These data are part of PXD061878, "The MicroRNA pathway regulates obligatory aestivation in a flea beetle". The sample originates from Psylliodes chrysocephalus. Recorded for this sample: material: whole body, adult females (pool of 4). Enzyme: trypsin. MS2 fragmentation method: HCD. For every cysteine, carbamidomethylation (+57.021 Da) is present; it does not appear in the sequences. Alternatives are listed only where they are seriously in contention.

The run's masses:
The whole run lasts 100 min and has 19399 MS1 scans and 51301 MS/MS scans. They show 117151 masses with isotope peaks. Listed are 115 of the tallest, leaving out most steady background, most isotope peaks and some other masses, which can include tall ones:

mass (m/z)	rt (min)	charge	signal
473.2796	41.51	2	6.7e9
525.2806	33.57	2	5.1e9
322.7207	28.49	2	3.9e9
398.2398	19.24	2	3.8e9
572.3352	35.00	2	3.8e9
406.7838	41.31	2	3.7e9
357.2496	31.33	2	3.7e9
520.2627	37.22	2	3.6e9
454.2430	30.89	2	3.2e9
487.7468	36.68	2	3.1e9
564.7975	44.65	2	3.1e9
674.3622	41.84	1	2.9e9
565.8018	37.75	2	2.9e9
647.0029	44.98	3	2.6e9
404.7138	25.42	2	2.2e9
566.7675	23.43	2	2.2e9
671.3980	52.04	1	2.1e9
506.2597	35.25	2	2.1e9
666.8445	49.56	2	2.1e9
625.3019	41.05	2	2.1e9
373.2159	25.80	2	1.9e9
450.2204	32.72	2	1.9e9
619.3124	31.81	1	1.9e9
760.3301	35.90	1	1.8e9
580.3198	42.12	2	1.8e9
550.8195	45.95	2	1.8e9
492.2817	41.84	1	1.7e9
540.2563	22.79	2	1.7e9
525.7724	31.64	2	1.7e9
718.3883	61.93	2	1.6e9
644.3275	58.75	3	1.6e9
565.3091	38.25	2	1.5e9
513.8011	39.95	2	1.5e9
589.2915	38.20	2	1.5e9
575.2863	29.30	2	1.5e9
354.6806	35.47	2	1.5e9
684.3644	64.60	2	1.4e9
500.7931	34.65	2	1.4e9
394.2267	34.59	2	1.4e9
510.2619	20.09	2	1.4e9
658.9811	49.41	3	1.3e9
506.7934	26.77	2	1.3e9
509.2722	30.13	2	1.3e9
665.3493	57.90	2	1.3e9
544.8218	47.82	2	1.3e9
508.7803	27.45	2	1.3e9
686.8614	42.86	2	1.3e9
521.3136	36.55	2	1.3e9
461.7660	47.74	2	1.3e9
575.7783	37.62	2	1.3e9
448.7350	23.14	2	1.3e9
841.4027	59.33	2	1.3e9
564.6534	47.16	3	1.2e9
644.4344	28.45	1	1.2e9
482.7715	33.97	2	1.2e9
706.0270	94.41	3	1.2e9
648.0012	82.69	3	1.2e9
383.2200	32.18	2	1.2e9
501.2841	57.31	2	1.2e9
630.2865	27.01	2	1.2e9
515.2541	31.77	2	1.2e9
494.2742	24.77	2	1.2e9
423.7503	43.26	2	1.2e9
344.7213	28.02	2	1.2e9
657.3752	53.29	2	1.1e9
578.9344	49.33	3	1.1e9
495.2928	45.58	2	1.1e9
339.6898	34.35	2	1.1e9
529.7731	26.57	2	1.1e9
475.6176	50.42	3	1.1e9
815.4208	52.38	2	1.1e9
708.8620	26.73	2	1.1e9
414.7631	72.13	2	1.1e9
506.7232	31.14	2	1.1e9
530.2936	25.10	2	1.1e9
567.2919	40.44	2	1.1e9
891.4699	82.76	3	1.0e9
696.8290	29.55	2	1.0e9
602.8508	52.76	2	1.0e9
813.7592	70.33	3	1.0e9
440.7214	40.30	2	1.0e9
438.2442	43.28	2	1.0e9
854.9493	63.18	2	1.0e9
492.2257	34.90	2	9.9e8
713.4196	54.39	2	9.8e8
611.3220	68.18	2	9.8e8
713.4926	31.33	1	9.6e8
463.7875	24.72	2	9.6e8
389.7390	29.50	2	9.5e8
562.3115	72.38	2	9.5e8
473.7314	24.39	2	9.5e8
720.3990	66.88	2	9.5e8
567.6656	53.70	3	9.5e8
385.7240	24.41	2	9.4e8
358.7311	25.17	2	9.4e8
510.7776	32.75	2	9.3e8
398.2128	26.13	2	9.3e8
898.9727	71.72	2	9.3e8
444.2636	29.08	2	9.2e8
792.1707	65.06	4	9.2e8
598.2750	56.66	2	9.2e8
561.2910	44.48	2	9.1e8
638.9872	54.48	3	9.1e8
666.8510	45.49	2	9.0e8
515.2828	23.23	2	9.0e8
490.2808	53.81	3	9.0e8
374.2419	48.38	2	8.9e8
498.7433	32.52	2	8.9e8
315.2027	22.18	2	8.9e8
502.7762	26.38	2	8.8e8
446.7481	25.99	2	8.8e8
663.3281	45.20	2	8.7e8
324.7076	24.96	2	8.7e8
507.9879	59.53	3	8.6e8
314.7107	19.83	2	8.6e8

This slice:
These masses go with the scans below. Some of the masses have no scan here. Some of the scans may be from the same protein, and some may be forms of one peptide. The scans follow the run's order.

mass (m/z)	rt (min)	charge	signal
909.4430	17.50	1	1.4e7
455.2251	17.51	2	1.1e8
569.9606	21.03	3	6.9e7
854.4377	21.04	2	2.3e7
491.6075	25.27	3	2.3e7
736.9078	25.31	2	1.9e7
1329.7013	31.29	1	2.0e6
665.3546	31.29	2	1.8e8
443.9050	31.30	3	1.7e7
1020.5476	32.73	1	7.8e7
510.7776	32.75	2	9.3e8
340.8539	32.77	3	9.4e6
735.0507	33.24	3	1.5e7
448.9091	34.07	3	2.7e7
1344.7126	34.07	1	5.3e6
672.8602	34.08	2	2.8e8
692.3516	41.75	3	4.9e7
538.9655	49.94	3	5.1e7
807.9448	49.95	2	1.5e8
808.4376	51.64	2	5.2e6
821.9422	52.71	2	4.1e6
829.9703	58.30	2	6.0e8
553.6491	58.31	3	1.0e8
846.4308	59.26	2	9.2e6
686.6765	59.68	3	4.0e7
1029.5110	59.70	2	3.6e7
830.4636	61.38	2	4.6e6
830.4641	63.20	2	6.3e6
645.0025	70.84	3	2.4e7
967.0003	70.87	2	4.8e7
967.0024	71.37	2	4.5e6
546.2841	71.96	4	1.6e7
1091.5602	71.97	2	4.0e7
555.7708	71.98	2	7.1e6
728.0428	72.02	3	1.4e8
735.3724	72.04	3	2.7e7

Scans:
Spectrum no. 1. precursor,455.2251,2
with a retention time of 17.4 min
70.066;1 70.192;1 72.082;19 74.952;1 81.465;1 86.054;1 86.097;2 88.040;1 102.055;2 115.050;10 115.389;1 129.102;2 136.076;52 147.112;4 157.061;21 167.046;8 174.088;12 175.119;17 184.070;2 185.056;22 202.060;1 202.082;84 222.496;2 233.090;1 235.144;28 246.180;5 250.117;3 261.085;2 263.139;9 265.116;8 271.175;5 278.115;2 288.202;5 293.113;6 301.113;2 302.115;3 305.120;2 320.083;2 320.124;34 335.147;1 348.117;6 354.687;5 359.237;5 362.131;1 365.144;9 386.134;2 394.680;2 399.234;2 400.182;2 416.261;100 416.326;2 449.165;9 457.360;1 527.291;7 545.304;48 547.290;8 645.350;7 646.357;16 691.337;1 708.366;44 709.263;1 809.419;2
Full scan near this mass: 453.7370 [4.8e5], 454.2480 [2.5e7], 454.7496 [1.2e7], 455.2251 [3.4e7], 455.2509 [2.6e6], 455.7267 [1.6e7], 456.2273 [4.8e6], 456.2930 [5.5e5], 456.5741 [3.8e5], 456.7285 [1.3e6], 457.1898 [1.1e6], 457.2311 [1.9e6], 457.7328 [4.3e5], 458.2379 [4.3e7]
Candidates, best first:
* SNYEGALR - 0.99
Peak identities:
* 416.261 = y4
* 202.082 = b2
* 136.076 = imm. Y
* 545.304 = y5
* 708.366 = y6
* 185.056 = b2-NH3
* 175.119 = y1
* 174.088 = a2
* 365.144 = b3
* 265.116 = internal YE-CO
* 527.291 = y5-H2O
* 348.117 = b3-NH3
* 293.113 = internal YE
* 359.237 = y3
* 288.202 = y2
* 271.175 = y2-NH3
* 354.687 = y6(2+)
* 250.117 = internal NY-CO
* 86.097 = imm. L/I
* 184.070 = b2-H2O
* 278.115 = internal NY
* 102.055 = imm. E
* 399.234 = y4-NH3
* 691.337 = y6-NH3

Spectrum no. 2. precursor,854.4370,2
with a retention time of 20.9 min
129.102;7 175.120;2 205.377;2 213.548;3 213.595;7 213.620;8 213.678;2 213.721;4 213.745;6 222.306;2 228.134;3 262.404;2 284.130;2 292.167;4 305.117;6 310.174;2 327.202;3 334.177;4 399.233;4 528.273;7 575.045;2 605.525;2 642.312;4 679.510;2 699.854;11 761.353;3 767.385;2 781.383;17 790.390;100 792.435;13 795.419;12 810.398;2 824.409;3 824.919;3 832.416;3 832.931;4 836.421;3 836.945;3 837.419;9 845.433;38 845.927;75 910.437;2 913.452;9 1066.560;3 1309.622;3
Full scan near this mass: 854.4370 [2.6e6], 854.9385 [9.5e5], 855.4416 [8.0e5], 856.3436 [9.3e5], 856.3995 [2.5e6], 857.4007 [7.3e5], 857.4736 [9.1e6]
Candidates, best first:
* RLENERDELTAAYK - 0.90
Peak identities:
* 845.927 = precursor-NH3(2+)
* 845.433 = precursor-H2O(2+)
* 781.383 = b13(2+)
* 795.419 = y7
* 699.854 = b12(2+)
* 913.452 = b7
* 129.102 = y1-H2O
* 642.312 = b5
* 399.233 = b3
* 1066.560 = y9
* 1309.622 = y11
* 910.437 = y8
* 767.385 = y13-H2O(2+)
* 310.174 = y2

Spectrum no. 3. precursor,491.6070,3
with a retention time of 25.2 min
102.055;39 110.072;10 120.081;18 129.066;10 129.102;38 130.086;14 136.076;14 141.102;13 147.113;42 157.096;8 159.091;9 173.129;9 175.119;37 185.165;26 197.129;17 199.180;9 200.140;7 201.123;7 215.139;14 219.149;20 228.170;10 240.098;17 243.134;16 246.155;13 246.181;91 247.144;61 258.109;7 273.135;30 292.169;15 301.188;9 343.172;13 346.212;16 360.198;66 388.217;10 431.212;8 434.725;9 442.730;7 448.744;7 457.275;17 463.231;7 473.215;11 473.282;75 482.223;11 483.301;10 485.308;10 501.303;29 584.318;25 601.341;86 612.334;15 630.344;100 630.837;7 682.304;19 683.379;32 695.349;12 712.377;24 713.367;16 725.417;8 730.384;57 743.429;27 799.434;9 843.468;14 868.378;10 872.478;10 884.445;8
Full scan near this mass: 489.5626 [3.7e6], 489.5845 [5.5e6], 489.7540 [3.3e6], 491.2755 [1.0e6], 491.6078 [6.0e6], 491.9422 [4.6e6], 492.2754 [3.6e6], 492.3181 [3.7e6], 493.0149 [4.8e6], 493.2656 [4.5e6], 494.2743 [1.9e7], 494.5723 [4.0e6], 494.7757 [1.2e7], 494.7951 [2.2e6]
Candidates, best first:
* KATSIEIEQLNAR - 0.99
Peak identities:
* 630.344 = b6
* 601.341 = y5
* 473.282 = y4
* 360.198 = y3
* 730.384 = y6
* 102.055 = imm. E
* 175.119 = y1
* 501.303 = b5
* 743.429 = b7
* 584.318 = y5-NH3
* 712.377 = y6-H2O
* 240.098 = internal EQ-H2O
* 243.134 = internal IE
* 612.334 = b6-H2O
* 215.139 = internal IE-CO
* 843.468 = y7
* 246.155 = y2
* 343.172 = y3-NH3
* 388.217 = b4
* 872.478 = b8
* 301.188 = b3
* 173.129 = internal SI-CO
* 431.212 = internal TSIE
* 725.417 = b7-H2O
* 201.123 = internal SI
* 258.109 = internal EQ
* 200.140 = b2

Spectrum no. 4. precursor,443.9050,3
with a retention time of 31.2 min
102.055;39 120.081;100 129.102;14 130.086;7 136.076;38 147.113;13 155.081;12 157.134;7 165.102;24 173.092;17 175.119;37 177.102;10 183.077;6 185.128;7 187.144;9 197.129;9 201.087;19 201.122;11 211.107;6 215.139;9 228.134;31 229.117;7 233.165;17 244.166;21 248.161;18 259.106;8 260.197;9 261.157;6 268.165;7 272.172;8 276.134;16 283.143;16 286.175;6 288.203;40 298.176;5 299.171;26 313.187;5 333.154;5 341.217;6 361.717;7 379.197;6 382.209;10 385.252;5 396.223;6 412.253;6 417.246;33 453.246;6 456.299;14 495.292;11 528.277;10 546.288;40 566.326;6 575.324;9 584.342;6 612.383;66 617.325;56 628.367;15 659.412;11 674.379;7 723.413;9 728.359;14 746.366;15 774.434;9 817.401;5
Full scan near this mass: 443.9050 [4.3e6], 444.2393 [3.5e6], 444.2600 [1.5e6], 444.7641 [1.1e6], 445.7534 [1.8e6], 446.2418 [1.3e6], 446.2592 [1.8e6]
Candidates, best first:
* VQALTAEAEEIR - 0.99
Peak identities:
* 617.325 = y5
* 546.288 = y4
* 288.203 = y2
* 102.055 = imm. E
* 175.119 = y1
* 417.246 = y3
* 228.134 = b2
* 299.171 = b3
* 746.366 = y6
* 728.359 = y6-H2O
* 495.292 = b5-H2O
* 528.277 = y4-H2O
* 268.165 = internal ALT-H2O
* 412.253 = b4
* 566.326 = b6-H2O
* 211.107 = b2-NH3
* 286.175 = internal ALT
* 584.342 = b6
* 313.187 = internal QAL
* 817.401 = y7

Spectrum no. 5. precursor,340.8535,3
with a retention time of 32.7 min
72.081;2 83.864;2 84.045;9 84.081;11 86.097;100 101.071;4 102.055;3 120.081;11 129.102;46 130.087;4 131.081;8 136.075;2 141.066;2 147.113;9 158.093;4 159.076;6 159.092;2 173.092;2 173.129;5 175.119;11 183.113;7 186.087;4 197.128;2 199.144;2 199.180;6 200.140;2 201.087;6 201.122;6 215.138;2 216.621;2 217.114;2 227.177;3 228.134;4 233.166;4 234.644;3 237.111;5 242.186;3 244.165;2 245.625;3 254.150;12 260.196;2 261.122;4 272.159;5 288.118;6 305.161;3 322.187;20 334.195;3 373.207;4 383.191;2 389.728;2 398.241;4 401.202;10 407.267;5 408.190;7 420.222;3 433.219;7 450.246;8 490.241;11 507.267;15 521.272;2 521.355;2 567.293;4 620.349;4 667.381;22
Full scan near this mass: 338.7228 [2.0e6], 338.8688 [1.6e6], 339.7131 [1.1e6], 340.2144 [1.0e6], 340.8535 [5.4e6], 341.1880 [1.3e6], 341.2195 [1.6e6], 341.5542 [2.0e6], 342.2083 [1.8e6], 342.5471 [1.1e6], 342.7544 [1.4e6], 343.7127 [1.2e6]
Candidates, best first:
* LSAELGQFR - 0.99
Peak identities:
* 86.097 = imm. L/I
* 322.187 = y2
* 507.267 = y4
* 254.150 = b3-H2O
* 175.119 = y1
* 120.081 = imm. F
* 490.241 = y4-NH3
* 401.202 = b4
* 84.045 = imm. E-H2O
* 450.246 = y3
* 131.081 = internal SA-CO
* 183.113 = b2-H2O
* 433.219 = y3-NH3
* 159.076 = internal SA
* 201.087 = internal AE
* 288.118 = internal SAE
* 201.122 = b2
* 173.129 = a2
* 272.159 = b3
* 373.207 = a4
* 158.093 = y1-NH3
* 620.349 = y5
* 186.087 = internal GQ
* 101.071 = imm. Q
* 305.161 = y2-NH3
* 102.055 = imm. E
* 245.625 = y4-NH3(2+)
* 244.165 = a3
* 383.191 = b4-H2O
* 217.114 = y3-NH3(2+)
* 173.092 = internal AE-CO
* 141.066 = internal SA-H2O

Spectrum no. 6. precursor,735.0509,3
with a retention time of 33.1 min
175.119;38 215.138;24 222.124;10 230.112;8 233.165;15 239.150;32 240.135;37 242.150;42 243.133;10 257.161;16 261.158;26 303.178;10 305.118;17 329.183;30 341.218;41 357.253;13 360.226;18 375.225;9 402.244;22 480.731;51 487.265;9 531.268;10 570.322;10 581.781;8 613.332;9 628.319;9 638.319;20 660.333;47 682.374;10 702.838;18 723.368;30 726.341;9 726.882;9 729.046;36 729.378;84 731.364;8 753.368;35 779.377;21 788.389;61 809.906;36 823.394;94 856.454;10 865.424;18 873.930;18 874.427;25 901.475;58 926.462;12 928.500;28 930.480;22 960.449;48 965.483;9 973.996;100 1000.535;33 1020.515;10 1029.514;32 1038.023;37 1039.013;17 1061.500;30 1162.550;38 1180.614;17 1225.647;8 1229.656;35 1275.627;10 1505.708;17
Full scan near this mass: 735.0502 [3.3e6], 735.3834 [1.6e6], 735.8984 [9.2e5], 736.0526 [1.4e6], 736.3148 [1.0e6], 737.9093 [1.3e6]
Candidates, best first:
* KQSLQLTEITTHYEEVQR - 0.99
Peak identities:
* 973.996 = y16(2+)
* 823.394 = y6
* 729.378 = precursor-NH3(3+)
* 480.731 = y7(2+)
* 960.449 = y7
* 660.333 = y5
* 242.150 = internal LQ
* 1162.550 = y9
* 175.119 = y1
* 240.135 = b2-NH3
* 1038.023 = y17(2+)
* 729.046 = precursor-H2O(3+)
* 809.906 = y13(2+)
* 753.368 = y12(2+)
* 239.150 = b2-H2O
* 1029.514 = y17-NH3(2+)
* 329.183 = internal QSL
* 1061.500 = y8
* 928.500 = b8
* 874.427 = y14(2+) isotope
* 215.138 = internal LT
* 402.244 = y3
* 930.480 = y15(2+)
* 638.319 = y10(2+)
* 865.424 = y14-NH3(2+)
* 702.838 = y11(2+)
* 873.930 = y14(2+)
* 1505.708 = y12
* 257.161 = b2
* 243.133 = internal EI
* 1275.627 = y10
* 303.178 = y2
* 682.374 = b12-NH3(2+)
* 613.332 = b11-H2O(2+)
* 965.483 = y16-NH3(2+)
* 581.781 = y9(2+)

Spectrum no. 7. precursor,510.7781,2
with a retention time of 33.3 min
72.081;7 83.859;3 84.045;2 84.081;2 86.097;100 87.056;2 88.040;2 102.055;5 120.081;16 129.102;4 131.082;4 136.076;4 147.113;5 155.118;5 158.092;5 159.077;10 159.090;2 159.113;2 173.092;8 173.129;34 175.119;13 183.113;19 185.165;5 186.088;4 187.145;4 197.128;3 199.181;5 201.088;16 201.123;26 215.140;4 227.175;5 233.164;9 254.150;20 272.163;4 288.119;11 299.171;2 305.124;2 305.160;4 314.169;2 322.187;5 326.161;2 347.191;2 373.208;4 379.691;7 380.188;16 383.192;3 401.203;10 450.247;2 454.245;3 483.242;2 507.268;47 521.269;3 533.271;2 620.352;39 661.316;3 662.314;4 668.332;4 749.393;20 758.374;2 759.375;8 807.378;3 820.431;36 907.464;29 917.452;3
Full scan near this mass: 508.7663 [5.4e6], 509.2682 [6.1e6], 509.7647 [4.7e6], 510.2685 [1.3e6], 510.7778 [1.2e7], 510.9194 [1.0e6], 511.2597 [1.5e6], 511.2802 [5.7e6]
Same neutral mass as scan 5, at another charge. Recurring here: scan 5's b2, b3, b4, y1, y2, y3, y4 and y5.
Candidates, best first:
* LSAELGQFR - 0.99
Peak identities:
* 86.097 = imm. L/I
* 507.268 = y4
* 620.352 = y5
* 820.431 = y7
* 173.129 = a2
* 907.464 = y8
* 201.123 = b2
* 749.393 = y6
* 254.150 = b3-H2O
* 183.113 = b2-H2O
* 120.081 = imm. F
* 201.088 = internal AE
* 175.119 = y1
* 288.119 = internal SAE
* 401.203 = b4
* 159.077 = internal SA
* 173.092 = internal AE-CO
* 158.092 = y1-NH3
* 102.055 = imm. E
* 322.187 = y2
* 131.082 = internal SA-CO
* 272.163 = b3
* 186.088 = internal GQ
* 373.208 = a4
* 305.160 = y2-NH3
* 383.192 = b4-H2O
* 84.045 = imm. E-H2O
* 314.169 = internal AEL
* 450.247 = y3
* 299.171 = internal LGQ

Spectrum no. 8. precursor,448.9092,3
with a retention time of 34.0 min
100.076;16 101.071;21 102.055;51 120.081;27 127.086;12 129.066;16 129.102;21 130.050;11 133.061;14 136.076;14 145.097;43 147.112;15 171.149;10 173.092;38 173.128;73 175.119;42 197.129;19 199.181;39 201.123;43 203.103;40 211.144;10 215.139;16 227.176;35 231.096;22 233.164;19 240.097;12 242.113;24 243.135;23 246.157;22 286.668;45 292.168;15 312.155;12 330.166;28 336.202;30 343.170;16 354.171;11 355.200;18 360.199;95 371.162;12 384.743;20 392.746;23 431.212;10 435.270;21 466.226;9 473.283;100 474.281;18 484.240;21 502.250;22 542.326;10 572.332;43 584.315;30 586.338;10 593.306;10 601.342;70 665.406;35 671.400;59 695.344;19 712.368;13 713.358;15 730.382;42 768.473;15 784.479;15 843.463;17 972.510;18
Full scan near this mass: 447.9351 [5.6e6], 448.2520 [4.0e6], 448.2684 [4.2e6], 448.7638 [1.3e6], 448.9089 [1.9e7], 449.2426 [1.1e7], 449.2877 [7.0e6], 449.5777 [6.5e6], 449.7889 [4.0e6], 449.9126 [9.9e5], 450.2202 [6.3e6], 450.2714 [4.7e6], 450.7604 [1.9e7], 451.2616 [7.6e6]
Compared with scan 3, the neutral mass is about 128.09 Da lighter. Recurring here: scan 3's y1, y2, y3, y4, y5, y6 and y7. Moved by the same mass: that scan's b3 to 173.092 (b2 here), b6 to 502.250 (b5 here).
Candidates, best first:
* ATSIEIEQLNAR - 0.99
Peak identities:
* 473.283 = y4
* 360.199 = y3
* 601.342 = y5
* 102.055 = imm. E
* 145.097 = a2
* 175.119 = y1
* 730.382 = y6
* 173.092 = b2
* 584.315 = y5-NH3
* 330.166 = internal SIE
* 242.113 = b3-H2O
* 246.157 = y2
* 502.250 = b5
* 484.240 = b5-H2O
* 101.071 = imm. Q
* 972.510 = y8
* 355.200 = b4-H2O
* 843.463 = y7
* 343.170 = y3-NH3
* 713.358 = y6-NH3
* 712.368 = y6-H2O
* 312.155 = internal SIE-H2O
* 431.212 = internal TSIE

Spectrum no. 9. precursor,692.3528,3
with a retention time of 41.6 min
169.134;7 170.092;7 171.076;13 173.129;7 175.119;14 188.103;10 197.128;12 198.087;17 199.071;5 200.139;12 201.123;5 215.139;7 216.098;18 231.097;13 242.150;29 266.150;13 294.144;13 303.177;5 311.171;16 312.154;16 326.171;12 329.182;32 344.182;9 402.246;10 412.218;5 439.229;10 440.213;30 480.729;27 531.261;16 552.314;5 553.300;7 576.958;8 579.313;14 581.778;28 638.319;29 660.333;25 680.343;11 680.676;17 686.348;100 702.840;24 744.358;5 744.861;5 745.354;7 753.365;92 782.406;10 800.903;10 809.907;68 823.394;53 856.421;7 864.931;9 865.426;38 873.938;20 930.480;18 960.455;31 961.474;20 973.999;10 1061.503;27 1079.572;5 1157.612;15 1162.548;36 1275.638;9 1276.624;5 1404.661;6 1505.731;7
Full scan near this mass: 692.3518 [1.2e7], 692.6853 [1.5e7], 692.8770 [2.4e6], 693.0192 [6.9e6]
Compared with scan 6, this peptide measures about 128.09 Da lighter. The peaks in common include that scan's y10(2+), y11(2+), y12, y12(2+), y13(2+), y14(2+), y15(2+) and y16(2+).
Candidates, best first:
* QSLQLTEITTHYEEVQR - 0.99
Peak identities:
* 686.348 = precursor-H2O(3+)
* 753.365 = y12(2+)
* 809.907 = y13(2+)
* 823.394 = y6
* 865.426 = y14-NH3(2+)
* 1162.548 = y9
* 329.182 = b3
* 960.455 = y7
* 440.213 = b4-NH3
* 242.150 = internal LQ
* 638.319 = y10(2+)
* 581.778 = y9(2+)
* 480.729 = y7(2+)
* 1061.503 = y8
* 660.333 = y5
* 702.840 = y11(2+)
* 873.938 = y14(2+)
* 930.480 = y15(2+)
* 216.098 = b2
* 198.087 = b2-H2O
* 312.154 = b3-NH3
* 311.171 = b3-H2O
* 531.261 = y8(2+)
* 175.119 = y1
* 266.150 = y4(2+)
* 231.097 = internal TE
* 326.171 = internal LTE-H2O
* 197.128 = internal LT-H2O
* 402.246 = y3
* 439.229 = b4-H2O
* 782.406 = b7-H2O
* 800.903 = y13-H2O(2+)
* 973.999 = y16(2+)
* 188.103 = a2
* 864.931 = y14-H2O(2+)
* 344.182 = internal LTE
* 1275.638 = y10
* 215.139 = internal LT
* 173.129 = internal SL-CO
* 1505.731 = y12
* 553.300 = b5-NH3
* 744.861 = y12-H2O(2+) isotope
* 201.123 = internal SL
* 744.358 = y12-H2O(2+)
* 199.071 = b2-NH3
* 552.314 = b5-H2O
* 303.177 = y2

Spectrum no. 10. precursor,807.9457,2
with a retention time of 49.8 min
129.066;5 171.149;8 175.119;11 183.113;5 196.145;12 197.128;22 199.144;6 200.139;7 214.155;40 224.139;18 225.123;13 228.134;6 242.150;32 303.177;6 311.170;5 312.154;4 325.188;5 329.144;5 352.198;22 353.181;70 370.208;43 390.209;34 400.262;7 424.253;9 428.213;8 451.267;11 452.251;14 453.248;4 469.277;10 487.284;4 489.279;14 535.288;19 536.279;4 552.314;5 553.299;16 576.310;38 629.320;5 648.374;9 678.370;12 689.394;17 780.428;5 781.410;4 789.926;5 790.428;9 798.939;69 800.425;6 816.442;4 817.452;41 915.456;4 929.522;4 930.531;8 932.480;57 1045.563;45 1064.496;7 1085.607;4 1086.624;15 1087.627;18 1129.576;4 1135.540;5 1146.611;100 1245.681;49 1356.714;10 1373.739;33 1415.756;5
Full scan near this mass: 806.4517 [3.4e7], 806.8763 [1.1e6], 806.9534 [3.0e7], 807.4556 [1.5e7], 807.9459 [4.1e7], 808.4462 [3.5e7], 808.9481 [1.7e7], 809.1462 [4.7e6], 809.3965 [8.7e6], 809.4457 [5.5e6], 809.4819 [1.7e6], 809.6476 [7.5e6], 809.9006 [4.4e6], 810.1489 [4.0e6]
Candidates, best first:
* QLQVTLDQLSVSQR - 0.99
Peak identities:
* 1146.611 = y10
* 353.181 = b3-NH3
* 798.939 = precursor-H2O(2+)
* 932.480 = y8
* 1245.681 = y11
* 1045.563 = y9
* 370.208 = b3
* 817.452 = y7
* 214.155 = a2
* 576.310 = y5
* 390.209 = y3
* 1373.739 = y12
* 242.150 = b2
* 352.198 = b3-H2O
* 224.139 = b2-H2O
* 689.394 = y6
* 553.299 = b5-NH3
* 452.251 = b4-NH3
* 489.279 = y4
* 225.123 = b2-NH3
* 678.370 = y12-H2O(2+)
* 451.267 = b4-H2O
* 175.119 = y1
* 1356.714 = y12-NH3
* 469.277 = b4
* 200.139 = internal QV-CO
* 228.134 = internal QV
* 303.177 = y2
* 800.425 = y7-NH3
* 780.428 = b7-H2O
* 552.314 = b5-H2O
* 781.410 = b7-NH3
* 915.456 = y8-NH3
* 1129.576 = y10-NH3

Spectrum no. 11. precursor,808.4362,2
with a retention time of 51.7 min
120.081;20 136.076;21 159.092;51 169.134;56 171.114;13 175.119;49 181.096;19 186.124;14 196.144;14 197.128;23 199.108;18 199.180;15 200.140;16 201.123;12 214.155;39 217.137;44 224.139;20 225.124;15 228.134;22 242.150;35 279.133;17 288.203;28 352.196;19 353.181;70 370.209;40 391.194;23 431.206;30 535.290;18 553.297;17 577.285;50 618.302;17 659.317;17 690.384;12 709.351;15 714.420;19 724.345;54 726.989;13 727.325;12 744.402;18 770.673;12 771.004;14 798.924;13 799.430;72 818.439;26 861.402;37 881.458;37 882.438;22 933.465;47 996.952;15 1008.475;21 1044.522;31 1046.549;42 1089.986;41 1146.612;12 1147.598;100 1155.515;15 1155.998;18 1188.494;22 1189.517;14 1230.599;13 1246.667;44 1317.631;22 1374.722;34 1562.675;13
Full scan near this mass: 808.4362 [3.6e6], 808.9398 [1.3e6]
Compared with scan 10, this peptide measures about 0.98 Da heavier. Shared peaks include scan 10's b2, b3 and y1. Shifted by that mass: that scan's y3 to 391.194, y6 to 690.384, y7 to 818.439, y8 to 933.465, y9 to 1046.549.
Candidates, best first:
* QLQVTLDQLSVSQ[+0.9840]R - 0.98
Peak identities:
* 1147.598 = y10
* 799.430 = precursor-H2O(2+)
* 353.181 = b3-NH3
* 175.119 = y1
* 933.465 = y8
* 1246.667 = y11
* 1046.549 = y9
* 370.209 = b3
* 214.155 = a2
* 242.150 = b2
* 1374.722 = y12
* 818.439 = y7
* 391.194 = y3
* 228.134 = internal QV
* 224.139 = b2-H2O
* 352.196 = b3-H2O
* 744.402 = y13(2+)
* 553.297 = b5-NH3
* 200.140 = internal QV-CO
* 225.124 = b2-NH3
* 690.384 = y6
* 201.123 = internal VT

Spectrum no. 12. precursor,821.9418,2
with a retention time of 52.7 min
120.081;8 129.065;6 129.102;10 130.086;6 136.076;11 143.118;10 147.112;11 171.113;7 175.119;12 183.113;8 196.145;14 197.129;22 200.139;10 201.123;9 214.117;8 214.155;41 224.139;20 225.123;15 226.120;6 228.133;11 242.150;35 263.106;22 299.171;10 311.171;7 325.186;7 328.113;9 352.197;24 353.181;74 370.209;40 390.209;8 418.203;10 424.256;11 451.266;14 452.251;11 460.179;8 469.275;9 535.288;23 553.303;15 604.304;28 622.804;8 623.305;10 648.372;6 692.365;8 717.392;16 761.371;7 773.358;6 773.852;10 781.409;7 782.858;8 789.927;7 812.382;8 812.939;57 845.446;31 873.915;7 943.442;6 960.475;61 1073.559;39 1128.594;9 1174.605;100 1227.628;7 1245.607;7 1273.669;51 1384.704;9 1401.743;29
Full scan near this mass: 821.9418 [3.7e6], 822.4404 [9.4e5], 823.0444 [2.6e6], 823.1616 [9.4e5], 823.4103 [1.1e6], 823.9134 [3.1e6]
Candidates, best first:
* QLQVTLDQLS[+27.9949]VSQR - 0.50
* QLQVTLDQLSVS[+27.9949]QR - 0.40
Positional isomers that this scan does not fully resolve.
Peak identities under the best match:
* 1174.605 = y10
* 353.181 = b3-NH3
* 960.475 = y8
* 812.939 = precursor-H2O(2+)
* 1273.669 = y11
* 214.155 = a2
* 370.209 = b3
* 1073.559 = y9
* 242.150 = b2
* 845.446 = y7
* 1401.743 = y12
* 604.304 = y5
* 352.197 = b3-H2O
* 224.139 = b2-H2O
* 717.392 = y6
* 225.123 = b2-NH3
* 553.303 = b5-NH3
* 451.266 = b4-H2O
* 175.119 = y1
* 228.133 = internal QV
* 452.251 = b4-NH3
* 200.139 = internal QV-CO
* 201.123 = internal VT
* 469.275 = b4
* 1384.704 = y12-NH3
* 183.113 = internal VT-H2O
* 692.365 = y12-H2O(2+)
* 390.209 = y3
* 781.409 = b7-NH3
* 943.442 = y8-NH3

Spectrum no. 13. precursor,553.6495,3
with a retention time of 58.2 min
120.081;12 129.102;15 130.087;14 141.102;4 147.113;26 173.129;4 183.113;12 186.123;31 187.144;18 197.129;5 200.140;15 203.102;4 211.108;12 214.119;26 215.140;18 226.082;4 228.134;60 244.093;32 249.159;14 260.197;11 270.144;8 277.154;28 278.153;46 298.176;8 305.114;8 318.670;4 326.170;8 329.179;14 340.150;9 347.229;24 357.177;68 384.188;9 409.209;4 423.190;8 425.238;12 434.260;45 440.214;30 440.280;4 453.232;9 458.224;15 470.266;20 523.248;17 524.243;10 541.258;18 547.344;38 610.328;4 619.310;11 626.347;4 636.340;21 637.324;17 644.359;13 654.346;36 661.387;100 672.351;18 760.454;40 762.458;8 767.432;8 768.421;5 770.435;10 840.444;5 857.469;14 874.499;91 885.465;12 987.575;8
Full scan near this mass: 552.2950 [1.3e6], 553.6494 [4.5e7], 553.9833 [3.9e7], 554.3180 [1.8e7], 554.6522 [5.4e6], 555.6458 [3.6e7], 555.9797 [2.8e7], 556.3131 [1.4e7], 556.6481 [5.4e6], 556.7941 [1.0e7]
Candidates, best first:
* INELTTINVNLSSIK - 0.99
Peak identities:
* 661.387 = y6
* 874.499 = y8
* 357.177 = b3
* 228.134 = b2
* 434.260 = y4
* 760.454 = y7
* 547.344 = y5
* 654.346 = b6-H2O
* 244.093 = internal NE
* 186.123 = internal NV-CO
* 147.113 = y1
* 214.119 = internal NV
* 347.229 = y3
* 470.266 = b4
* 672.351 = b6
* 215.140 = internal LT
* 187.144 = internal LT-CO
* 458.224 = internal NELT
* 129.102 = y1-H2O
* 200.140 = a2
* 857.469 = y8-NH3
* 329.179 = a3
* 130.087 = y1-NH3
* 644.359 = y6-NH3
* 211.108 = b2-NH3
* 260.197 = y2
* 340.150 = b3-NH3
* 453.232 = b4-NH3
* 767.432 = b7-H2O
* 987.575 = y9
* 197.129 = internal LT-H2O
* 203.102 = internal TT
* 226.082 = internal NE-H2O

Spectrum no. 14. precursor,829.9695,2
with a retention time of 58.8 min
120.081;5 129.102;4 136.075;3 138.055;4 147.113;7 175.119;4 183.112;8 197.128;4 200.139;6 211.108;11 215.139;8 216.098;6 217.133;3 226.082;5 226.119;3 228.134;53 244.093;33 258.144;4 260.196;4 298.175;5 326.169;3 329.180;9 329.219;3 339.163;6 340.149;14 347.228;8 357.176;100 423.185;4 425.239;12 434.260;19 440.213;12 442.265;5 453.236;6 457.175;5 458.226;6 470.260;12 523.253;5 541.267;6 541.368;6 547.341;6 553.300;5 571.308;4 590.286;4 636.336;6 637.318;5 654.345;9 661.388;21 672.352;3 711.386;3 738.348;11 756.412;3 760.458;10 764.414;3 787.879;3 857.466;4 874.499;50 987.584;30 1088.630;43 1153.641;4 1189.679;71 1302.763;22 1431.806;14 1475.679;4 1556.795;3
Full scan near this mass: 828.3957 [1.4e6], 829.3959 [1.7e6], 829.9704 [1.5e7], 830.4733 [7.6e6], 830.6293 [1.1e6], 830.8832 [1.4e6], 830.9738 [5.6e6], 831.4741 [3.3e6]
Same neutral mass as scan 13, in a different charge state. The peaks in common include that scan's y2, y3, y4, y5, y6, y7, y8 and y9.
Candidates, best first:
* INELTTINVNLSSIK - 0.99
Peak identities:
* 357.176 = b3
* 1189.679 = y11
* 228.134 = b2
* 874.499 = y8
* 1088.630 = y10
* 244.093 = internal NE
* 987.584 = y9
* 1302.763 = y12
* 661.388 = y6
* 434.260 = y4
* 1431.806 = y13
* 340.149 = b3-NH3
* 470.260 = b4
* 211.108 = b2-NH3
* 760.458 = y7
* 329.180 = a3
* 654.345 = b6-H2O
* 215.139 = internal LT
* 347.228 = y3
* 147.113 = y1
* 547.341 = y5
* 453.236 = b4-NH3
* 458.226 = internal NELT
* 200.139 = a2
* 216.098 = internal NE-CO
* 339.163 = b3-H2O
* 226.082 = internal NE-H2O
* 442.265 = a4
* 553.300 = b5-H2O
* 260.196 = y2
* 129.102 = y1-H2O
* 571.308 = b5
* 197.128 = internal LT-H2O
* 857.466 = y8-NH3
* 329.219 = y3-H2O
* 672.352 = b6
* 764.414 = y14-H2O(2+)

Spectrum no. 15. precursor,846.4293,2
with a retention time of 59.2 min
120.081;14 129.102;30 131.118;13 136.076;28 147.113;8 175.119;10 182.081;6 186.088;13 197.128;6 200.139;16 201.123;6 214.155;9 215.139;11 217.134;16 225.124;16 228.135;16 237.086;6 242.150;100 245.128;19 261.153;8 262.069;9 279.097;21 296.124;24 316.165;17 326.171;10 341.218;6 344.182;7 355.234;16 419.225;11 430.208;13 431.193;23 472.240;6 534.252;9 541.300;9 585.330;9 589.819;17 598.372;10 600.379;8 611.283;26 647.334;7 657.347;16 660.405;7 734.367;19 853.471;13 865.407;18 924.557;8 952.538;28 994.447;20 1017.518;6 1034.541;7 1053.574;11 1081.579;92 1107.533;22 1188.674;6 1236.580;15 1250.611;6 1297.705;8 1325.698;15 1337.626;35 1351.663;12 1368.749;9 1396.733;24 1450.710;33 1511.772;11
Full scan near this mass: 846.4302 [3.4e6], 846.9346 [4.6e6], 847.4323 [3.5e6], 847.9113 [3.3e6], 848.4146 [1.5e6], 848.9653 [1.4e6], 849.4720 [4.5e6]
Candidates, best first:
* IQITELEMSLDSANK - 0.99
Peak identities:
* 242.150 = b2
* 1337.626 = y12
* 1450.710 = y13
* 129.102 = y1-H2O
* 1107.533 = y10
* 994.447 = y9
* 734.367 = y7
* 865.407 = y8
* 225.124 = b2-NH3
* 355.234 = b3
* 1236.580 = y11
* 419.225 = y4
* 326.171 = internal ITE-H2O
* 534.252 = y5
* 214.155 = a2
* 147.113 = y1
* 261.153 = y2
* 647.334 = y6
* 344.182 = internal ITE
* 472.240 = internal QITE

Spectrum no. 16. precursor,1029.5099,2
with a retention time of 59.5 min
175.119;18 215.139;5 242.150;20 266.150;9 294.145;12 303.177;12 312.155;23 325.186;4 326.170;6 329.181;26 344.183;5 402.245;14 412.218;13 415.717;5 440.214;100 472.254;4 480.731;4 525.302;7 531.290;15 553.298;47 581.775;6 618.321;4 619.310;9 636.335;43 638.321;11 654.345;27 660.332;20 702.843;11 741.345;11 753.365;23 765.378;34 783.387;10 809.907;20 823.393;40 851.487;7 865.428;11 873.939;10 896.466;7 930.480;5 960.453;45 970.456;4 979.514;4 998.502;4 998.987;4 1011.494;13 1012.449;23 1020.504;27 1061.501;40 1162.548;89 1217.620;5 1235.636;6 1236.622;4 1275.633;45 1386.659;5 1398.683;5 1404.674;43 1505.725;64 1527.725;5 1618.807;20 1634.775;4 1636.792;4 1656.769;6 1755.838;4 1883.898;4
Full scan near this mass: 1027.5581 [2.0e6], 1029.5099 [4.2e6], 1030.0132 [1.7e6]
Compared with scan 9, this peptide measures about 17.03 Da lighter. Shared peaks include that scan's y10, y10(2+), y11(2+), y12, y12(2+), y13(2+), y14(2+) and y15(2+). Shifted by that mass: scan 9's b3 to 312.155.
Candidates, best first:
* [-17.0265]-QSLQLTEITTHYEEVQR - 0.99
Peak identities:
* 440.214 = b4
* 1162.548 = y9
* 1505.725 = y12
* 553.298 = b5
* 1275.633 = y10
* 960.453 = y7
* 1404.674 = y11
* 636.335 = b6-H2O
* 823.393 = y6
* 1061.501 = y8
* 765.378 = b7-H2O
* 654.345 = b6
* 1020.504 = precursor-H2O(2+)
* 329.181 = internal SLQ
* 753.365 = y12(2+)
* 312.155 = b3
* 1618.807 = y13
* 242.150 = internal LQ
* 660.332 = y5
* 809.907 = y13(2+)
* 175.119 = y1
* 531.290 = y4
* 402.245 = y3
* 412.218 = a4
* 294.145 = b3-H2O
* 303.177 = y2
* 702.843 = y11(2+)
* 638.321 = y10(2+)
* 865.428 = y14-NH3(2+)
* 873.939 = y14(2+)
* 783.387 = b7
* 896.466 = b8
* 525.302 = a5
* 326.170 = internal LTE-H2O
* 1656.769 = b14
* 1235.636 = b11
* 581.775 = y9(2+)
* 344.183 = internal LTE
* 1398.683 = b12
* 215.139 = internal LT
* 1527.725 = b13
* 1386.659 = y11-H2O
* 930.480 = y15(2+)
* 1217.620 = b11-H2O
* 1755.838 = b15
* 979.514 = b9-H2O
* 1883.898 = b16
* 618.321 = b11(2+)

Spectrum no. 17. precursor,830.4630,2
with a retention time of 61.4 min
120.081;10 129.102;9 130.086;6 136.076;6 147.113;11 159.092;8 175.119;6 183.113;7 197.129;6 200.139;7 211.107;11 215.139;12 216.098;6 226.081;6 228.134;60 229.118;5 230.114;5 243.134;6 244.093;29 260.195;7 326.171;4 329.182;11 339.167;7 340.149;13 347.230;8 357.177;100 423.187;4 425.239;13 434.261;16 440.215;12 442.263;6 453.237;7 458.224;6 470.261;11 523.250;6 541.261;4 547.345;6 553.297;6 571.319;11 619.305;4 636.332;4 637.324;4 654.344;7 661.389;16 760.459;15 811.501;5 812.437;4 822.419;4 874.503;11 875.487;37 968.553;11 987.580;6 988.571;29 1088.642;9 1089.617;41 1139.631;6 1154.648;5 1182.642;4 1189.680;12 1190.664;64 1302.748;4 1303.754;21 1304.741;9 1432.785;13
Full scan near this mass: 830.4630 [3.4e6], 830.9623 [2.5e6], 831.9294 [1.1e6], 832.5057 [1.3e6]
Compared with scan 13, the neutral mass is about 0.98 Da heavier. Recurring here: that scan's b4, y1, y2, y3, y4, y5, y6 and y7. Moved by the same mass: scan 13's y8 to 875.487, y9 to 988.571.
Candidates, best first:
* INELTTIN[+0.9840]VNLSSIK - 0.99
Peak identities:
* 357.177 = b3
* 1190.664 = y11
* 228.134 = b2
* 1089.617 = y10
* 875.487 = y8
* 244.093 = internal NE
* 988.571 = y9
* 1303.754 = y12
* 434.261 = y4
* 661.389 = y6
* 760.459 = y7
* 340.149 = b3-NH3
* 1432.785 = y13
* 215.139 = internal LT
* 211.107 = b2-NH3
* 470.261 = b4
* 329.182 = a3
* 147.113 = y1
* 129.102 = y1-H2O
* 347.230 = y3
* 260.195 = y2
* 453.237 = b4-NH3
* 339.167 = b3-H2O
* 654.344 = b6-H2O
* 200.139 = a2
* 243.134 = internal EL
* 547.345 = y5
* 553.297 = b5-H2O
* 458.224 = internal NELT
* 216.098 = internal NE-CO
* 226.081 = internal NE-H2O
* 130.086 = y1-NH3
* 442.263 = a4
* 197.129 = internal LT-H2O
* 229.118 = internal IN[+0.9840]

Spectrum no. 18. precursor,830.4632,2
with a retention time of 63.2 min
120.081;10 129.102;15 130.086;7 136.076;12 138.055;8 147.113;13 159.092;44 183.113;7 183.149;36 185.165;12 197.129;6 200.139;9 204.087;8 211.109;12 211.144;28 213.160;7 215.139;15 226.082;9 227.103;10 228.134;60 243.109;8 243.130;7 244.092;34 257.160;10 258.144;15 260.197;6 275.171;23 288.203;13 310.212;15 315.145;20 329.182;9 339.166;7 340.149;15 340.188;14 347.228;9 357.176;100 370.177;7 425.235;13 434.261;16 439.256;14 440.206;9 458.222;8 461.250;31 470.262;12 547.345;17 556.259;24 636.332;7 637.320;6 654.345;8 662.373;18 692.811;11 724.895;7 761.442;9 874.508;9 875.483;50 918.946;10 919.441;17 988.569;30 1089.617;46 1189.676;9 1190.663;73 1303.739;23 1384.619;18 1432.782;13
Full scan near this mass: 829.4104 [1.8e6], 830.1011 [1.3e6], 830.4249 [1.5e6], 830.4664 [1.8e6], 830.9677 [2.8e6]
The same precursor as scan 17, but 2 min later. A modification may sit on another residue here, which would move the fragments between the two sites. Shared peaks include scan 17's y4, y5, y8, y9, y10, y11, y12 and y13.
Candidates, best first:
* INELTTINVN[+0.9840]LSSIK - 0.99
Peak identities:
* 357.176 = b3
* 1190.663 = y11
* 228.134 = b2
* 875.483 = y8
* 1089.617 = y10
* 244.092 = internal NE
* 988.569 = y9
* 1303.739 = y12
* 662.373 = y6
* 547.345 = y5
* 434.261 = y4
* 340.149 = b3-NH3
* 129.102 = y1-H2O
* 215.139 = internal LT
* 147.113 = y1
* 1432.782 = y13
* 470.262 = b4
* 211.109 = b2-NH3
* 761.442 = y7
* 226.082 = internal NE-H2O
* 347.228 = y3
* 200.139 = a2
* 329.182 = a3
* 654.345 = b6-H2O
* 458.222 = internal NELT
* 339.166 = b3-H2O
* 130.086 = y1-NH3
* 197.129 = internal LT-H2O
* 260.197 = y2

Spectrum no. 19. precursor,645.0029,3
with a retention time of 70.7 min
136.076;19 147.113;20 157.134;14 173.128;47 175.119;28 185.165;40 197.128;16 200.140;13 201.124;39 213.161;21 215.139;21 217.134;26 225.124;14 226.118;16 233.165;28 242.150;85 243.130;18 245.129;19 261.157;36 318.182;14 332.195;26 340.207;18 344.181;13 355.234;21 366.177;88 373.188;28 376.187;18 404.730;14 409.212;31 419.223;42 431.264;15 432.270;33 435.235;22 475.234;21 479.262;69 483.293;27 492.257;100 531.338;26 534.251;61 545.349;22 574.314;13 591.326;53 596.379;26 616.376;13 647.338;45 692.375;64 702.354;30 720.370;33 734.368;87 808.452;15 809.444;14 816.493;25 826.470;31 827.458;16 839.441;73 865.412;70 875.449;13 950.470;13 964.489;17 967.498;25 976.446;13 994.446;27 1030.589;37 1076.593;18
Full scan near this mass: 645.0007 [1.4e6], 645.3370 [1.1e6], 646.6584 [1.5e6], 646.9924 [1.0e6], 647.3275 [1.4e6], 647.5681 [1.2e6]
Against scan 15, the neutral mass is about 241.14 Da heavier. The peaks in common include that scan's y1, y2, y4, y5, y6, y7, y8 and y9.
Candidates, best first:
* LQIQITELEMSLDSANK - 0.99
Peak identities:
* 734.368 = y7
* 242.150 = b2
* 865.412 = y8
* 534.251 = y5
* 647.338 = y6
* 419.223 = y4
* 261.157 = y2
* 826.470 = b7
* 994.446 = y9
* 483.293 = b4
* 332.195 = y3
* 596.379 = b5
* 355.234 = b3
* 147.113 = y1
* 808.452 = b7-H2O
* 225.124 = b2-NH3
* 809.444 = b7-NH3
* 976.446 = y9-H2O
* 344.181 = internal ITE
Probably co-isolated: DIHIPGSPFQFTVGPYR (3+), giving y1 175.119, b3 366.177, y3 435.235, b4 479.262, y4 492.257, y5 591.326, y6 692.375, b7 720.370, y7 839.441, b9 964.489, y8 967.498

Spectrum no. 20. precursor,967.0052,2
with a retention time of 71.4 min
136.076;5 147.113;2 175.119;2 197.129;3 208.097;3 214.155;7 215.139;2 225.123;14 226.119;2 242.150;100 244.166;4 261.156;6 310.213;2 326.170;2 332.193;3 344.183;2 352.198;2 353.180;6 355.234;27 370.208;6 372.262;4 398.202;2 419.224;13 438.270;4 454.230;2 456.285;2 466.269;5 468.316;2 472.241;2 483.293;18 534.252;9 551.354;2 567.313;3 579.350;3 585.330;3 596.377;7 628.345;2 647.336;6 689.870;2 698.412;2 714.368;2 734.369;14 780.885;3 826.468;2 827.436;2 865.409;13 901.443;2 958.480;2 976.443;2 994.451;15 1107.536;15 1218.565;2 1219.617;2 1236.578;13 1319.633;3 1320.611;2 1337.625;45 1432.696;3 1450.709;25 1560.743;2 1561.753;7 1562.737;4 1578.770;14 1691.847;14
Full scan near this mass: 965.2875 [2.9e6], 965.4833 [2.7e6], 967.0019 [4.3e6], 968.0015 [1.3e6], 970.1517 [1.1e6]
The same neutral mass as scan 19, at another charge. Recurring here: that scan's y2, y3, y4, y5, y6, y7, y8 and y9.
Candidates, best first:
* LQIQITELEMSLDSANK - 0.99
Peak identities:
* 242.150 = b2
* 1337.625 = y12
* 355.234 = b3
* 1450.709 = y13
* 483.293 = b4
* 1107.536 = y10
* 994.451 = y9
* 1578.770 = y14
* 1691.847 = y15
* 225.123 = b2-NH3
* 734.369 = y7
* 419.224 = y4
* 1236.578 = y11
* 865.409 = y8
* 534.252 = y5
* 596.377 = b5
* 1561.753 = y14-NH3
* 214.155 = a2
* 261.156 = y2
* 647.336 = y6
* 370.208 = internal QIQ
* 466.269 = b4-NH3
* 197.129 = internal IT-H2O
* 332.193 = y3
* 780.885 = y14-H2O(2+)
* 579.350 = b5-NH3
* 1432.696 = y13-H2O
* 826.468 = b7
* 326.170 = internal ITE-H2O
* 976.443 = y9-H2O
* 1218.565 = y11-H2O
* 1320.611 = y12-NH3
* 344.183 = internal ITE
* 147.113 = y1
* 456.285 = internal IQIT
* 472.241 = internal QITE
* 958.480 = precursor-NH3(2+)
* 215.139 = internal IT

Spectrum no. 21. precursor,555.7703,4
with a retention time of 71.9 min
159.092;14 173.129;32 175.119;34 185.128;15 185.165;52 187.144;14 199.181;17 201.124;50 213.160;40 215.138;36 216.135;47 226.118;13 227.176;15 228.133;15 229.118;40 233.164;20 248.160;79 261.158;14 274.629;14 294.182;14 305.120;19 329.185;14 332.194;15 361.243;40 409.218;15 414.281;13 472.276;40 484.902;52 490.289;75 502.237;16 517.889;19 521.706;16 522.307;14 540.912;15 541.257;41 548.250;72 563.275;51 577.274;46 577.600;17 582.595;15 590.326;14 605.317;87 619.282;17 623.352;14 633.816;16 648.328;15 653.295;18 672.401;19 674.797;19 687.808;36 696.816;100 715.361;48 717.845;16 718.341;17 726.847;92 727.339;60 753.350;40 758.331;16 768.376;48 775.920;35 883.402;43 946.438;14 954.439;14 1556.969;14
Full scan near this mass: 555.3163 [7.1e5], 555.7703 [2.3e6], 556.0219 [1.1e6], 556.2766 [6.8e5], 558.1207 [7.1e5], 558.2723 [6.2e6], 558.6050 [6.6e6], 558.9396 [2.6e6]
Candidates, best first: unknown

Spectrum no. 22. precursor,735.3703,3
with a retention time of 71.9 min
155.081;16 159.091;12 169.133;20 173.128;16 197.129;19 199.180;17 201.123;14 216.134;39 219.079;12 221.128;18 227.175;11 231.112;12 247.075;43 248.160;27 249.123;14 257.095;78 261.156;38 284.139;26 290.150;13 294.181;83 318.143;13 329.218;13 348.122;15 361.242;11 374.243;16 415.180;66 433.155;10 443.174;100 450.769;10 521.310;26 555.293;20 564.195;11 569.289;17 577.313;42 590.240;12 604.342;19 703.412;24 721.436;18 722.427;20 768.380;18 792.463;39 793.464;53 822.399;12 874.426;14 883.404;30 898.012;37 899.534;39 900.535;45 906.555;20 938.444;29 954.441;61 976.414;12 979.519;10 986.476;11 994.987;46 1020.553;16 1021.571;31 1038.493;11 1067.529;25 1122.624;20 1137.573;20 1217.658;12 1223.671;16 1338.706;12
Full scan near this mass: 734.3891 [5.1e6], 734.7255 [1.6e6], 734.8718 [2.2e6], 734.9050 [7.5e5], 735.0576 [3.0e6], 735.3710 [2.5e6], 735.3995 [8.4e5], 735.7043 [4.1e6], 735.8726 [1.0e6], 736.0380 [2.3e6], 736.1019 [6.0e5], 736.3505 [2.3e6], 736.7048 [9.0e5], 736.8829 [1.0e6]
Candidates, best first:
* SKIEQELSTVIADYDEITK and a sodium ion in place of a proton (+21.982 Da), position not fixed by the fragments - 0.90
Peak identities:
* 954.441 = y8
* 994.987 = y17(2+)
* 216.134 = b2
* 883.404 = y7
* 938.444 = y16(2+)
* 248.160 = y2
* 1067.529 = y9
* 1137.573 = b10
* 768.380 = y6
* 569.289 = b10(2+)
* 329.218 = b3
* 986.476 = y17-NH3(2+)
* 361.242 = y3

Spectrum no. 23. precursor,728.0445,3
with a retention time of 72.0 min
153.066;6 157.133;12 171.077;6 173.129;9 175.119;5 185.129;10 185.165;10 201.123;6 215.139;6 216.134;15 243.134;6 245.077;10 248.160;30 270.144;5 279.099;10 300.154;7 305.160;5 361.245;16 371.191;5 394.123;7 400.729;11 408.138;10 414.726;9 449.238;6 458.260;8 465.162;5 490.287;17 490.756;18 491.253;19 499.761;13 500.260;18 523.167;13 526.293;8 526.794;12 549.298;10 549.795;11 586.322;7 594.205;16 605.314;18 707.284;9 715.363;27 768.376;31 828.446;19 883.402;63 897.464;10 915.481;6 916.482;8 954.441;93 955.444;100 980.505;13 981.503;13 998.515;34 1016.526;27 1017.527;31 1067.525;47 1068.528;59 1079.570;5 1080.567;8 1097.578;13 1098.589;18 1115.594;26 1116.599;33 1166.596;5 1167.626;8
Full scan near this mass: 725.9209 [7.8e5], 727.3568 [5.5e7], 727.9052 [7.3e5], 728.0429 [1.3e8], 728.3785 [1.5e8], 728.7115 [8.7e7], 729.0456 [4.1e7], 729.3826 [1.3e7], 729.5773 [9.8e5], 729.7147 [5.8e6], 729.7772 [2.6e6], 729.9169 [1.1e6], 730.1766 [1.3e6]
Relative to scan 22, the neutral mass is about 21.98 Da lighter. The peaks in common include scan 22's b2, y2, y3, y6, y7, y8 and y9. Moved by the same mass: that scan's b10 to 1115.594.
Candidates, best first:
* SKIEQELSTVIADYDEITK - 0.99
Peak identities:
* 955.444 = y8 isotope
* 954.441 = y8
* 883.402 = y7
* 1068.528 = y9 isotope
* 1067.525 = y9
* 998.515 = b9-H2O
* 1116.599 = b10 isotope
* 768.376 = y6
* 1017.527 = b9 isotope
* 248.160 = y2
* 715.363 = b6
* 1016.526 = b9
* 1115.594 = b10
* 828.446 = b7
* 605.314 = y5
* 490.287 = y4
* 361.245 = y3
* 216.134 = b2
* 523.167 = internal DYDE
* 1097.578 = b10-H2O
* 499.761 = b9-H2O(2+)
* 157.133 = internal IA-CO
* 549.795 = b10-H2O(2+) isotope
* 897.464 = b8-H2O
* 245.077 = internal DE
* 408.138 = internal YDE
* 279.099 = internal DY
* 185.129 = internal IA
* 549.298 = b10-H2O(2+)
* 173.129 = internal LS-CO
* 414.726 = b7(2+)
* 458.260 = b4
* 394.123 = internal DYD
* 300.154 = internal IAD
* 586.322 = b5
* 201.123 = internal LS
* 215.139 = internal IT
* 915.481 = b8
* 449.238 = b8-H2O(2+)
* 243.134 = internal IE
* 1166.596 = y10
* 465.162 = internal ADYD
* 371.191 = internal IEQ

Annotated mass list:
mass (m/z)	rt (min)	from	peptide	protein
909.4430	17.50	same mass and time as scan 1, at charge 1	SNYEGALR	Paramyosin (A0A9P0GES1)
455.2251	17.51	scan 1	SNYEGALR	Paramyosin (A0A9P0GES1)
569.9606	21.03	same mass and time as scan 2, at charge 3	RLENERDELTAAYK	Paramyosin (A0A9P0GES1)
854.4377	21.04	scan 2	RLENERDELTAAYK	Paramyosin (A0A9P0GES1)
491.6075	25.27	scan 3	KATSIEIEQLNAR	Paramyosin (A0A9P0GES1)
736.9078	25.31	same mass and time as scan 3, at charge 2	KATSIEIEQLNAR	Paramyosin (A0A9P0GES1)
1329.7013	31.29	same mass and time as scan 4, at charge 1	VQALTAEAEEIR	Paramyosin (A0A9P0GES1)
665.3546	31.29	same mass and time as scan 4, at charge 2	VQALTAEAEEIR	Paramyosin (A0A9P0GES1)
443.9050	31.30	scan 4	VQALTAEAEEIR	Paramyosin (A0A9P0GES1)
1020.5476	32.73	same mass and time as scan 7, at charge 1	LSAELGQFR	Paramyosin (A0A9P0GES1)
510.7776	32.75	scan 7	LSAELGQFR	Paramyosin (A0A9P0GES1)
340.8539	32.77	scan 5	LSAELGQFR	Paramyosin (A0A9P0GES1)
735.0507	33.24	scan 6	KQSLQLTEITTHYEEVQR	Paramyosin (A0A9P0GES1)
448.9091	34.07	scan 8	ATSIEIEQLNAR	Paramyosin (A0A9P0GES1)
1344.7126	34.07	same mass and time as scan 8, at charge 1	ATSIEIEQLNAR	Paramyosin (A0A9P0GES1)
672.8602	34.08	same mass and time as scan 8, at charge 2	ATSIEIEQLNAR	Paramyosin (A0A9P0GES1)
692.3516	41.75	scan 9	QSLQLTEITTHYEEVQR	Paramyosin (A0A9P0GES1)
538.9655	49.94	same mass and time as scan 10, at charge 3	QLQVTLDQLSVSQR	Paramyosin (A0A9P0GES1)
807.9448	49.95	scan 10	QLQVTLDQLSVSQR	Paramyosin (A0A9P0GES1)
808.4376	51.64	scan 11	QLQVTLDQLSVSQ[+0.9840]R	Paramyosin (A0A9P0GES1)
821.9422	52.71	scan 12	QLQVTLDQLS[+27.9949]VSQR (site uncertain)	Paramyosin (A0A9P0GES1)
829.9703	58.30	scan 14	INELTTINVNLSSIK	Paramyosin (A0A9P0GES1)
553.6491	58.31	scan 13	INELTTINVNLSSIK	Paramyosin (A0A9P0GES1)
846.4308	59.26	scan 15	IQITELEMSLDSANK	Paramyosin (A0A9P0GES1)
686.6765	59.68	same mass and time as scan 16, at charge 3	[-17.0265]-QSLQLTEITTHYEEVQR	Paramyosin (A0A9P0GES1)
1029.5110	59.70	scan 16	[-17.0265]-QSLQLTEITTHYEEVQR	Paramyosin (A0A9P0GES1)
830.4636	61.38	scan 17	INELTTIN[+0.9840]VNLSSIK	Paramyosin (A0A9P0GES1)
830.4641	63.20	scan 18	INELTTINVN[+0.9840]LSSIK	Paramyosin (A0A9P0GES1)
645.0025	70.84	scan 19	LQIQITELEMSLDSANK	Paramyosin (A0A9P0GES1)
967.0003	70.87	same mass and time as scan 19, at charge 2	LQIQITELEMSLDSANK	Paramyosin (A0A9P0GES1)
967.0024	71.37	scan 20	LQIQITELEMSLDSANK	Paramyosin (A0A9P0GES1)
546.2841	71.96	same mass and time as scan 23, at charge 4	SKIEQELSTVIADYDEITK	Paramyosin (A0A9P0GES1)
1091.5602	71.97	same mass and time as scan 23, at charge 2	SKIEQELSTVIADYDEITK	Paramyosin (A0A9P0GES1)
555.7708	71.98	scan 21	unknown	-
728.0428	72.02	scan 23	SKIEQELSTVIADYDEITK	Paramyosin (A0A9P0GES1)
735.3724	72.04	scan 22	SKIEQELSTVIADYDEITK plus a sodium ion in place of a proton (+21.982 Da), site not determined	Paramyosin (A0A9P0GES1)

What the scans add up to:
- Scans 1, 2, 3, 4, 5, 6, 7, 8, 9, 10, 11, 12, 13, 14, 15, 16, 17, 18, 19, 20, 22 and 23: 13 peptides of Paramyosin (PSYICH_LOCUS13448, A0A9P0GES1). These scans cover residues 460-473, 489-497, 516-528, 547-563, 574-605, 607-626 and 642-675 of its 878 residues.